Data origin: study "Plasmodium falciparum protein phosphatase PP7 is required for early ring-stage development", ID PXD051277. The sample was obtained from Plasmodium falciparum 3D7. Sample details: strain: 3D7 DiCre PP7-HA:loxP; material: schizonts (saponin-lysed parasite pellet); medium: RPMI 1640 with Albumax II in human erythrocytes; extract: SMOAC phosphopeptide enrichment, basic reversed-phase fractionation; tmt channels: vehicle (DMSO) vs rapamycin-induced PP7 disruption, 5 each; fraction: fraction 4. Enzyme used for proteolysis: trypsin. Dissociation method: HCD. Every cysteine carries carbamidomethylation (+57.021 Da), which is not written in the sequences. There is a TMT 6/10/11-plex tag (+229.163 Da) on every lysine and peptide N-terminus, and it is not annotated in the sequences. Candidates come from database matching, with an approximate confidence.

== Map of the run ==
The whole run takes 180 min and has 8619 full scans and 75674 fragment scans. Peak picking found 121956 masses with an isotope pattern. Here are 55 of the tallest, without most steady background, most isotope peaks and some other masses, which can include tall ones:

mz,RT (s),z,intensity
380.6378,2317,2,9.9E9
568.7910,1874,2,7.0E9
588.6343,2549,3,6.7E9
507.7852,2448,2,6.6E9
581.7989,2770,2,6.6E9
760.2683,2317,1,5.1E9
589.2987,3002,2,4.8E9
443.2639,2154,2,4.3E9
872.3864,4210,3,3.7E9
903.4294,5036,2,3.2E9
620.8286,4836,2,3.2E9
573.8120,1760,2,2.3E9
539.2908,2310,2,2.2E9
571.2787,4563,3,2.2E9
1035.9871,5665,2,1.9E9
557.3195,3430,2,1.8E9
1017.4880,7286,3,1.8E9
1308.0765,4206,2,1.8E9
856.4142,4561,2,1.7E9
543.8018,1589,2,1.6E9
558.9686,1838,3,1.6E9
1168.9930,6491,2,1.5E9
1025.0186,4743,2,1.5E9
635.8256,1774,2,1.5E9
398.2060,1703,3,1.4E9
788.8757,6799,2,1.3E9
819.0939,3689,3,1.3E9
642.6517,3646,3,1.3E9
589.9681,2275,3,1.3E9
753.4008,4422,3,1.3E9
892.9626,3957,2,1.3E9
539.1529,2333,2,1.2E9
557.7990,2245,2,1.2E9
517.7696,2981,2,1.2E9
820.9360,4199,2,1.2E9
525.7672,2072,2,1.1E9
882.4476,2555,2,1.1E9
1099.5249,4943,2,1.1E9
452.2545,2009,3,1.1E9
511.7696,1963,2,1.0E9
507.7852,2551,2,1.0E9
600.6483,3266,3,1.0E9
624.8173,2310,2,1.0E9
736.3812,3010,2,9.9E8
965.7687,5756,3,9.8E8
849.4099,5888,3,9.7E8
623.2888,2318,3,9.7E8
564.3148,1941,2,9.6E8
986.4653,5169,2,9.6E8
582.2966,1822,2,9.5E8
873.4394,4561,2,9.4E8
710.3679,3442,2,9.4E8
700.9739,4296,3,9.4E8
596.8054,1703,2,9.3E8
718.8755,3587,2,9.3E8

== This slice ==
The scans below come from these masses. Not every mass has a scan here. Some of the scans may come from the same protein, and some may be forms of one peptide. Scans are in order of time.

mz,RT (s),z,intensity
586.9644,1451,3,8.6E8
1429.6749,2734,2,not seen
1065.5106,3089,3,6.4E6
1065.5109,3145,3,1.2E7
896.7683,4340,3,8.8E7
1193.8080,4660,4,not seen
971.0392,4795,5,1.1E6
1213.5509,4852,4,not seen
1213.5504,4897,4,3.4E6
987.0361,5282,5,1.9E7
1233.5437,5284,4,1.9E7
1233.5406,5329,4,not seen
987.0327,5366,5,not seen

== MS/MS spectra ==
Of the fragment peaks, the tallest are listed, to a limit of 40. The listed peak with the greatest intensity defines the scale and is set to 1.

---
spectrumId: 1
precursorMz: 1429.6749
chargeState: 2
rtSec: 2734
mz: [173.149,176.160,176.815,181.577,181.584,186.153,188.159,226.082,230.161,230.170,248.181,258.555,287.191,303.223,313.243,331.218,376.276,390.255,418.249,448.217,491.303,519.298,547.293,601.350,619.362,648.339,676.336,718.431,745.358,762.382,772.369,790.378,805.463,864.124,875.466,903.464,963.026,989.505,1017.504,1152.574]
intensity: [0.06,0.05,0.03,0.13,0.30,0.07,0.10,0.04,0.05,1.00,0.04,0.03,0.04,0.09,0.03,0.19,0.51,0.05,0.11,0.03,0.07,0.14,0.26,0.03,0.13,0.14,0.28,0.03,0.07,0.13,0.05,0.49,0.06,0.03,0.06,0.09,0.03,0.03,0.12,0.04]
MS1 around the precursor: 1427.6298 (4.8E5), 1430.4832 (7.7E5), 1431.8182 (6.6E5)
Peptide candidates: {"TSEENINYNSNNSNENSVQDK": "99%"}
Source protein: RNA-binding protein musashi, putative (PF3D7_0916700, Q8I2Y5)
Assignments: 230.170 = cleaved tag, 303.223 = a1, 331.218 = b1, 376.276 = y1, 390.255 = a2, 418.249 = b2, 491.303 = y2, 519.298 = a3, 547.293 = b3, 601.350 = y3-H2O, 619.362 = y3, 648.339 = a4, 676.336 = b4, 718.431 = y4, 762.382 = a5, 772.369 = b5-H2O, 790.378 = b5, 805.463 = y5, 875.466 = a6, 903.464 = b6, 989.505 = a7, 1017.504 = b7

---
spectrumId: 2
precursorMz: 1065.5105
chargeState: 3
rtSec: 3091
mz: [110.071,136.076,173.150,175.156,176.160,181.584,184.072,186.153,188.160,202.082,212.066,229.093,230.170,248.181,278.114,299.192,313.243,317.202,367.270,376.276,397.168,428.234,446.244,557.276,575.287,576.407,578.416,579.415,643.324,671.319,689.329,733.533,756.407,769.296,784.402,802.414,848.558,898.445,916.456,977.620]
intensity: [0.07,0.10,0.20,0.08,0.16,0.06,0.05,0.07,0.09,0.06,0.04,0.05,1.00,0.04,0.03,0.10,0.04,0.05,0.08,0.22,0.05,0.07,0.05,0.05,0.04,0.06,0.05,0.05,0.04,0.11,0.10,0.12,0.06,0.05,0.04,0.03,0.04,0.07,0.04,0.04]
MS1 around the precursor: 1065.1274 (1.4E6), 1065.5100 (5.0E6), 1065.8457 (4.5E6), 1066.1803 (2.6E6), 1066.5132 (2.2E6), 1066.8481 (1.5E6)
Peptide candidates: {"SEENINYNSNNSNENS(ph)VQDKK": "20%", "S(ph)EENINYNSNNSNENSVQDKK": "20%", "SEENINYNS(ph)NNSNENSVQDKK": "20%", "SEENINYNSNNS(ph)NENSVQDKK": "20%", "something unlisted": "20%"}
The peaks do not settle the modification site.
Source protein: RNA-binding protein musashi, putative (PF3D7_0916700, Q8I2Y5), if the peptide is right
Assignments (best match): 136.076 = imm. Y, 230.170 = cleaved tag, 317.202 = b1, 367.270 = y2^2, 376.276 = y1, 428.234 = b2-H2O, 446.244 = b2, 557.276 = b3-H2O, 575.287 = b3, 671.319 = b4-H2O, 689.329 = b4, 733.533 = y2, 784.402 = b5-H2O, 802.414 = b5, 848.558 = y3, 898.445 = b6-H2O, 916.456 = b6

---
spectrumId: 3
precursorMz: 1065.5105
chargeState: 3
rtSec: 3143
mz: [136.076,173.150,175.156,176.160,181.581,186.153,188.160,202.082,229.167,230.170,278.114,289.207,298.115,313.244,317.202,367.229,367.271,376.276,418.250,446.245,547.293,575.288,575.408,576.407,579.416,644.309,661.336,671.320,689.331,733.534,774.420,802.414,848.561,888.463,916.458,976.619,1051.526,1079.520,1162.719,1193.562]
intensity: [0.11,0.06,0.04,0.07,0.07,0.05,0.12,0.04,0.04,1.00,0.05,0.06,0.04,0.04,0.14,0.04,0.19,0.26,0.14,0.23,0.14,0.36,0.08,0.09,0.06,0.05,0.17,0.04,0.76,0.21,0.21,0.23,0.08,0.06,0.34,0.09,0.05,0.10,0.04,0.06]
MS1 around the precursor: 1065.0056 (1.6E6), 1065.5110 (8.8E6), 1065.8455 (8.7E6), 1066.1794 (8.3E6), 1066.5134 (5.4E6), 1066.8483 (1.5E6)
Peptide candidates: {"SEENINYNSNNS(ph)NENSVQDKK": "50%", "SEENINYNS(ph)NNSNENSVQDKK": "45%"}
The peaks do not settle the modification site.
Source protein: RNA-binding protein musashi, putative (PF3D7_0916700, Q8I2Y5)
Assignments (best match): 136.076 = imm. Y, 202.082 = NS internal, 230.170 = cleaved tag, 278.114 = NY internal, 289.207 = a1, 317.202 = b1, 367.271 = y2^2, 376.276 = y1, 418.250 = a2, 446.245 = b2, 547.293 = a3, 575.288 = b3, 661.336 = a4, 671.320 = b4-H2O, 689.331 = b4, 733.534 = y2, 774.420 = a5, 802.414 = b5, 848.561 = y3, 888.463 = a6, 916.458 = b6, 976.619 = y4, 1051.526 = a7, 1079.520 = b7, 1162.719 = y6, 1193.562 = b8

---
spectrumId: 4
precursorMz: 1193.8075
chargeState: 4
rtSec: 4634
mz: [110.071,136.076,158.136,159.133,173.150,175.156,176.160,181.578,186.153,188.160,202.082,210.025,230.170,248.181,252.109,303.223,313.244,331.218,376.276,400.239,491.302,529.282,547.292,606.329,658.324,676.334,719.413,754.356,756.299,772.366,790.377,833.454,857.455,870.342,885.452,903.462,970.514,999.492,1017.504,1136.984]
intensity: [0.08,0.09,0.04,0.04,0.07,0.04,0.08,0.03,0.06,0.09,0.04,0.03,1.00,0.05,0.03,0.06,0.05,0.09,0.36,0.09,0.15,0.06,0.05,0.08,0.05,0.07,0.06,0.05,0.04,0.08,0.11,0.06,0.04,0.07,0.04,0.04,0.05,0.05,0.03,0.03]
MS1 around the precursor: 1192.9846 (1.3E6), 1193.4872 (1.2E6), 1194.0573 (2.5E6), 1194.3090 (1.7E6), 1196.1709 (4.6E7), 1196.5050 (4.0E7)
Peptide candidates: {"TS(ph)EENINYNSNNSNENSVQDKKS(ph)VEEHNIDDK isolated at M+1": "10%", "TS(ph)EENINYNSNNS(ph)NENSVQDKKSVEEHNIDDK isolated at M+1": "10%", "TS(ph)EENINYNSNNSNENS(ph)VQDKKSVEEHNIDDK isolated at M+1": "10%", "TS(ph)EENINYNS(ph)NNSNENSVQDKKSVEEHNIDDK isolated at M+1": "10%", "something unlisted": "60%"}
The peaks do not settle the modification site.
Source protein: RNA-binding protein musashi, putative (PF3D7_0916700, Q8I2Y5), if the peptide is right
Assignments (best match): 110.071 = imm. H, 136.076 = imm. Y, 202.082 = NS internal, 230.170 = cleaved tag, 252.109 = HN internal, 303.223 = a1, 331.218 = b1, 376.276 = y1, 400.239 = b2-H3PO4, 491.302 = y2, 529.282 = b3-H3PO4, 606.329 = y3, 658.324 = b4-H3PO4, 719.413 = y4, 756.299 = b4, 772.366 = b5-H3PO4, 833.454 = y5, 870.342 = b5, 885.452 = b6-H3PO4, 970.514 = y6, 999.492 = b7-H3PO4

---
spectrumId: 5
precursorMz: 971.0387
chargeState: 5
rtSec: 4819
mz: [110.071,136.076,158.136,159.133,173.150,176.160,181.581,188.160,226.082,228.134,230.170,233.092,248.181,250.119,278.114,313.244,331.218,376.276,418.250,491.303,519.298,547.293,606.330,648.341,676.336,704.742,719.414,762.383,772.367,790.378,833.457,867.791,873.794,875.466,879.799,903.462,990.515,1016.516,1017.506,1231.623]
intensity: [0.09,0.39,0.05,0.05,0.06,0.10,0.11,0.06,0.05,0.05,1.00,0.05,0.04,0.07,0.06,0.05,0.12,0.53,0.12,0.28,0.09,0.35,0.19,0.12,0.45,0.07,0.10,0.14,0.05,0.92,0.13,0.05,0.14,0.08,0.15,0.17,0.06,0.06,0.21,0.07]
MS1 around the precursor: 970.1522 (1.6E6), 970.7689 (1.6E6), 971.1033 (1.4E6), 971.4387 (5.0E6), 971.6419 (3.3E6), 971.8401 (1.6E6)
Peptide candidates: {"TSEENINYNS(ph)NNS(ph)NENSVQDKKS(ph)VEEHNIDDK": "10%", "TSEENINYNS(ph)NNSNENS(ph)VQDKKS(ph)VEEHNIDDK": "10%", "TSEENINYNS(ph)NNS(ph)NENS(ph)VQDKKSVEEHNIDDK": "10%", "TSEENINYNSNNS(ph)NENS(ph)VQDKKS(ph)VEEHNIDDK": "10%", "something unlisted": "60%"}
The peaks do not settle the modification site.
Source protein: RNA-binding protein musashi, putative (PF3D7_0916700, Q8I2Y5), if the peptide is right
Assignments (best match): 110.071 = imm. H, 136.076 = imm. Y, 228.134 = NI internal, 230.170 = cleaved tag, 250.119 = NY-CO internal, 278.114 = NY internal, 331.218 = b1, 376.276 = y1, 418.250 = b2, 491.303 = y2, 519.298 = a3, 547.293 = b3, 606.330 = y3, 648.341 = a4, 676.336 = b4, 719.414 = y4, 762.383 = a5, 772.367 = b5-H2O, 790.378 = b5, 833.457 = y5, 875.466 = a6, 903.462 = b6, 1017.506 = b7

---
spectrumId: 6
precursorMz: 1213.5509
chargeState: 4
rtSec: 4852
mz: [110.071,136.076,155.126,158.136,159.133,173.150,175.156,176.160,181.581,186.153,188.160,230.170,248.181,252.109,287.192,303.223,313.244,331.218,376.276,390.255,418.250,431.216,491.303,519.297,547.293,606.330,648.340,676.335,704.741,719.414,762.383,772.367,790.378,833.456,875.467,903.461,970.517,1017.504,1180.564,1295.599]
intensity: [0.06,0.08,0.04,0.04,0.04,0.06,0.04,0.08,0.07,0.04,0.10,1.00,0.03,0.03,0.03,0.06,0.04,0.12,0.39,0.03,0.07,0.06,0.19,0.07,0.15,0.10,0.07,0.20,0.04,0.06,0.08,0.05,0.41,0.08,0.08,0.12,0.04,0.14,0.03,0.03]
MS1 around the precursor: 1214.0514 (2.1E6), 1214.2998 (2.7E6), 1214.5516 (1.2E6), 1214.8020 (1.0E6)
Peptide candidates: {"TSEENINYNS(ph)NNS(ph)NENSVQDKKS(ph)VEEHNIDDK": "20%", "TSEENINYNS(ph)NNSNENS(ph)VQDKKS(ph)VEEHNIDDK": "20%", "TSEENINYNS(ph)NNS(ph)NENS(ph)VQDKKSVEEHNIDDK": "20%", "TSEENINYNSNNS(ph)NENS(ph)VQDKKS(ph)VEEHNIDDK": "15%", "something unlisted": "25%"}
The peaks do not settle the modification site.
Source protein: RNA-binding protein musashi, putative (PF3D7_0916700, Q8I2Y5), if the peptide is right
Assignments (best match): 110.071 = imm. H, 136.076 = imm. Y, 230.170 = cleaved tag, 252.109 = HN internal, 303.223 = a1, 331.218 = b1, 376.276 = y1, 390.255 = a2, 418.250 = b2, 491.303 = y2, 519.297 = a3, 547.293 = b3, 606.330 = y3, 648.340 = a4, 676.335 = b4, 719.414 = y4, 762.383 = a5, 772.367 = b5-H2O, 790.378 = b5, 833.456 = y5, 875.467 = a6, 903.461 = b6, 970.517 = y6, 1017.504 = b7, 1180.564 = b8

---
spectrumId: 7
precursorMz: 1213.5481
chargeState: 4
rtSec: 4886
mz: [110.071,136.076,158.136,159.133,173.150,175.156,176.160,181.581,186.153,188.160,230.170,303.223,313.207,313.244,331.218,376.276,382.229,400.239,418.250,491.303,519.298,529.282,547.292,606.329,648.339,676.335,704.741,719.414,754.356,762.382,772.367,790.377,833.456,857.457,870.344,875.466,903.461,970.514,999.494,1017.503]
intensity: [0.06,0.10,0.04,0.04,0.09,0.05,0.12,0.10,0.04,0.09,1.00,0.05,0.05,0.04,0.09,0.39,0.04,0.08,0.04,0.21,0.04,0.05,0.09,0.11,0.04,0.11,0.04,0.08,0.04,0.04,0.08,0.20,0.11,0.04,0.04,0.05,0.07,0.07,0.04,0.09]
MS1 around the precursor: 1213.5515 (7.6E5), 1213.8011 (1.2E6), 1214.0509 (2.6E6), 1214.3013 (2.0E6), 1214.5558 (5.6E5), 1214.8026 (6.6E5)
Peptide candidates: {"TSEENINYNS(ph)NNS(ph)NENSVQDKKS(ph)VEEHNIDDK": "10%", "TSEENINYNS(ph)NNS(ph)NENS(ph)VQDKKSVEEHNIDDK": "10%", "TSEENINYNS(ph)NNSNENS(ph)VQDKKS(ph)VEEHNIDDK": "10%", "TSEENINYNSNNS(ph)NENS(ph)VQDKKS(ph)VEEHNIDDK": "10%", "something unlisted": "60%"}
The peaks do not settle the modification site.
Source protein: RNA-binding protein musashi, putative (PF3D7_0916700, Q8I2Y5), if the peptide is right
Assignments (best match): 110.071 = imm. H, 136.076 = imm. Y, 230.170 = cleaved tag, 303.223 = a1, 331.218 = b1, 376.276 = y1, 400.239 = b2-H2O, 418.250 = b2, 491.303 = y2, 519.298 = a3, 529.282 = b3-H2O, 547.292 = b3, 606.329 = y3, 648.339 = a4, 676.335 = b4, 719.414 = y4, 762.382 = a5, 772.367 = b5-H2O, 790.377 = b5, 833.456 = y5, 875.466 = a6, 903.461 = b6, 970.514 = y6, 999.494 = b7-H2O, 1017.503 = b7

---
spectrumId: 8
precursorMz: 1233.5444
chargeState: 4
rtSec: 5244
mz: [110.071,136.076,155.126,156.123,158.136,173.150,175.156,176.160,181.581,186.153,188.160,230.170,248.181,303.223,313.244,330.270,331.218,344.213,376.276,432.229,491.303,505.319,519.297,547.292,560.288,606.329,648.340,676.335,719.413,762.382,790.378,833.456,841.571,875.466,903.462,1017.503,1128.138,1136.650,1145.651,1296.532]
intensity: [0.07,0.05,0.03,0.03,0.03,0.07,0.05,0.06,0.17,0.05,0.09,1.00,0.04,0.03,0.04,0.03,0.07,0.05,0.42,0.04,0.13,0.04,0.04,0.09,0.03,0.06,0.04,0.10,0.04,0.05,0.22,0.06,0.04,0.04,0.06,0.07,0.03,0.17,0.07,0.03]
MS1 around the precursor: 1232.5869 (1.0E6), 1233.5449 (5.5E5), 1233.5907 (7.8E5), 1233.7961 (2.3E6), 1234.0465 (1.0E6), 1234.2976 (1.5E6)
Peptide candidates: {"TSEENINYNS(ph)NNS(ph)NENS(ph)VQDKKS(ph)VEEHNIDDK": "25%", "TSEENINY(ph)NS(ph)NNS(ph)NENSVQDKKS(ph)VEEHNIDDK": "15%", "TSEENINY(ph)NS(ph)NNSNENS(ph)VQDKKS(ph)VEEHNIDDK": "15%", "TSEENINY(ph)NS(ph)NNS(ph)NENS(ph)VQDKKSVEEHNIDDK": "15%", "something unlisted": "30%"}
The peaks do not settle the modification site.
Source protein: RNA-binding protein musashi, putative (PF3D7_0916700, Q8I2Y5), if the peptide is right
Assignments (best match): 110.071 = imm. H, 136.076 = imm. Y, 230.170 = cleaved tag, 303.223 = a1, 331.218 = b1, 376.276 = y1, 491.303 = y2, 519.297 = a3, 547.292 = b3, 606.329 = y3, 648.340 = a4, 676.335 = b4, 719.413 = y4, 762.382 = a5, 790.378 = b5, 833.456 = y5, 875.466 = a6, 903.462 = b6, 1017.503 = b7

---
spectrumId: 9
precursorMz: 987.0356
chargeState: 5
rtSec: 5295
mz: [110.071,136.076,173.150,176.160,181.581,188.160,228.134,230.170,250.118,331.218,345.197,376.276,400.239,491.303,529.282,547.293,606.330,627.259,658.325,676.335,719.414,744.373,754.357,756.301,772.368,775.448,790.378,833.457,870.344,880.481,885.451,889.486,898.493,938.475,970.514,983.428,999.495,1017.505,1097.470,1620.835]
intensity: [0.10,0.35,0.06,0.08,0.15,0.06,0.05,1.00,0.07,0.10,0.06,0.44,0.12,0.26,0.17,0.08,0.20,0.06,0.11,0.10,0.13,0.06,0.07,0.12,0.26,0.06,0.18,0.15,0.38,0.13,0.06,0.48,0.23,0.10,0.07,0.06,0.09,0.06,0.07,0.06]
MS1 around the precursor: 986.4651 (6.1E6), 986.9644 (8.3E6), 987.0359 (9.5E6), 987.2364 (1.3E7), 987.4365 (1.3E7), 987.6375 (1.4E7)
Peptide candidates: {"TS(ph)EENINYNS(ph)NNS(ph)NENSVQDKKS(ph)VEEHNIDDK": "15%", "TS(ph)EENINYNS(ph)NNSNENS(ph)VQDKKS(ph)VEEHNIDDK": "15%", "TS(ph)EENINYNSNNS(ph)NENS(ph)VQDKKS(ph)VEEHNIDDK": "15%", "TS(ph)EENINYNS(ph)NNS(ph)NENS(ph)VQDKKSVEEHNIDDK": "15%", "something unlisted": "40%"}
The peaks do not settle the modification site.
Source protein: RNA-binding protein musashi, putative (PF3D7_0916700, Q8I2Y5), if the peptide is right
Assignments (best match): 110.071 = imm. H, 136.076 = imm. Y, 228.134 = NI internal, 230.170 = cleaved tag, 331.218 = b1, 376.276 = y1, 400.239 = b2-H3PO4, 491.303 = y2, 529.282 = b3-H3PO4, 606.330 = y3, 627.259 = b3, 658.325 = b4-H3PO4, 719.414 = y4, 756.301 = b4, 772.368 = b5-H3PO4, 833.457 = y5, 870.344 = b5, 885.451 = b6-H3PO4, 970.514 = y6, 983.428 = b6, 999.495 = b7-H3PO4, 1097.470 = b7

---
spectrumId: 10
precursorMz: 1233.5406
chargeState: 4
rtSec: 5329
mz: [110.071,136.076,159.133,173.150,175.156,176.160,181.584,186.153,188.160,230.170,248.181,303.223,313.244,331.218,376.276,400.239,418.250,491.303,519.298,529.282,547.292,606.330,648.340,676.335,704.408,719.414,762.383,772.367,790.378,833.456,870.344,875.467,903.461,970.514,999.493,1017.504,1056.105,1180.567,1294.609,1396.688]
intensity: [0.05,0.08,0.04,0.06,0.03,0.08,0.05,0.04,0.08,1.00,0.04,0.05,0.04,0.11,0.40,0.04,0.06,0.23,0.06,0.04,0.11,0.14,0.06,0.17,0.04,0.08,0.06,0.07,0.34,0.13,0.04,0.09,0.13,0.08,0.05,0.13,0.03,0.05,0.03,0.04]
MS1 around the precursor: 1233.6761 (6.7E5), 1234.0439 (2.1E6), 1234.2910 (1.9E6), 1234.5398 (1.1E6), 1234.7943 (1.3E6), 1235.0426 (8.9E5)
Compared with scan 1, this peptide measures about 2072.80 Da heavier. Shared peaks include that scan's b2, b3, b4, b5, b6, b7, y1 and y2.
Peptide candidates: {"TSEENINYNS(ph)NNS(ph)NENS(ph)VQDKKS(ph)VEEHNIDDK": "85%", "something unlisted": "15%"}
Source protein: RNA-binding protein musashi, putative (PF3D7_0916700, Q8I2Y5)
Assignments: 110.071 = imm. H, 136.076 = imm. Y, 230.170 = cleaved tag, 303.223 = a1, 331.218 = b1, 376.276 = y1, 400.239 = b2-H2O, 418.250 = b2, 491.303 = y2, 519.298 = a3, 529.282 = b3-H2O, 547.292 = b3, 606.330 = y3, 648.340 = a4, 676.335 = b4, 719.414 = y4, 762.383 = a5, 772.367 = b5-H2O, 790.378 = b5, 833.456 = y5, 875.467 = a6, 903.461 = b6, 970.514 = y6, 999.493 = b7-H2O, 1017.504 = b7, 1056.105 = y12-H3PO4^2, 1180.567 = b8, 1294.609 = b9, 1396.688 = y10-H3PO4

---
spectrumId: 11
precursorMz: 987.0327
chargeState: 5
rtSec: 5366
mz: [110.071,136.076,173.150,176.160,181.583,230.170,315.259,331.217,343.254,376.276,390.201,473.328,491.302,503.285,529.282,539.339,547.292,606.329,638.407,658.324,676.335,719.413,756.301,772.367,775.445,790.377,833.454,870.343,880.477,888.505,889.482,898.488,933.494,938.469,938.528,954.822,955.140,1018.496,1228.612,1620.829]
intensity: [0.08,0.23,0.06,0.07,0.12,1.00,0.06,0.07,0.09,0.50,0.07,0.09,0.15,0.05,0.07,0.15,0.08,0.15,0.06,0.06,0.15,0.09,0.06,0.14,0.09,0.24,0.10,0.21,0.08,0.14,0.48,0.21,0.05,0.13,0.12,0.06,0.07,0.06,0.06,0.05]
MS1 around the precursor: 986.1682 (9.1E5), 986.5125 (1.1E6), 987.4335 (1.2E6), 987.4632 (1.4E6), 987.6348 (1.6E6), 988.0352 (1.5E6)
Peptide candidates: {"TS(ph)EENINYNS(ph)NNS(ph)NENS(ph)VQDKKSVEEHNIDDK": "10%", "TS(ph)EENINYNS(ph)NNS(ph)NENSVQDKKS(ph)VEEHNIDDK": "10%", "TS(ph)EENINYNS(ph)NNSNENS(ph)VQDKKS(ph)VEEHNIDDK": "10%", "TS(ph)EENINYNSNNS(ph)NENS(ph)VQDKKS(ph)VEEHNIDDK": "10%", "something unlisted": "60%"}
The peaks do not settle the modification site.
Source protein: RNA-binding protein musashi, putative (PF3D7_0916700, Q8I2Y5), if the peptide is right
Assignments (best match): 110.071 = imm. H, 136.076 = imm. Y, 230.170 = cleaved tag, 331.217 = b1, 376.276 = y1, 491.302 = y2, 529.282 = b3-H3PO4, 606.329 = y3, 658.324 = b4-H3PO4, 719.413 = y4, 756.301 = b4, 772.367 = b5-H3PO4, 833.454 = y5, 870.343 = b5

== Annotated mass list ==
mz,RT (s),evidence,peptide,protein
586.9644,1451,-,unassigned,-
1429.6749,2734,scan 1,TSEENINYNSNNSNENSVQDK,"RNA-binding protein musashi, putative (Q8I2Y5)"
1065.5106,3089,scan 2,SEENINYNSNNSNENS(ph)VQDKK (only a guess),"RNA-binding protein musashi, putative (Q8I2Y5), if the peptide is right"
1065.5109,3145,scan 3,SEENINYNSNNS(ph)NENSVQDKK (site uncertain),"RNA-binding protein musashi, putative (Q8I2Y5)"
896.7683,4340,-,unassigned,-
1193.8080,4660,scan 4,TS(ph)EENINYNSNNSNENSVQDKKS(ph)VEEHNIDDK isolated at M+1 (only a guess),"RNA-binding protein musashi, putative (Q8I2Y5), if the peptide is right"
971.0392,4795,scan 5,TSEENINYNS(ph)NNS(ph)NENSVQDKKS(ph)VEEHNIDDK (only a guess),"RNA-binding protein musashi, putative (Q8I2Y5), if the peptide is right"
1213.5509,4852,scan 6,TSEENINYNS(ph)NNS(ph)NENSVQDKKS(ph)VEEHNIDDK (only a guess),"RNA-binding protein musashi, putative (Q8I2Y5), if the peptide is right"
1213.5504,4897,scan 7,TSEENINYNS(ph)NNS(ph)NENSVQDKKS(ph)VEEHNIDDK (only a guess),"RNA-binding protein musashi, putative (Q8I2Y5), if the peptide is right"
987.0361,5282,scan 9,TS(ph)EENINYNS(ph)NNS(ph)NENSVQDKKS(ph)VEEHNIDDK (only a guess),"RNA-binding protein musashi, putative (Q8I2Y5), if the peptide is right"
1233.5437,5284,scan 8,TSEENINYNS(ph)NNS(ph)NENS(ph)VQDKKS(ph)VEEHNIDDK (only a guess),"RNA-binding protein musashi, putative (Q8I2Y5), if the peptide is right"
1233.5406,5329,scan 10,TSEENINYNS(ph)NNS(ph)NENS(ph)VQDKKS(ph)VEEHNIDDK,"RNA-binding protein musashi, putative (Q8I2Y5)"
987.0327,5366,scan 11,TS(ph)EENINYNS(ph)NNS(ph)NENS(ph)VQDKKSVEEHNIDDK (only a guess),"RNA-binding protein musashi, putative (Q8I2Y5), if the peptide is right"

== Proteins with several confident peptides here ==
- Scans 1, 3 and 10: 3 peptides of RNA-binding protein musashi, putative (PF3D7_0916700, Q8I2Y5). These scans cover residues 2-33 of its 388 residues. Scans 2, 4, 5, 6, 7, 8, 9 and 11 may belong here too.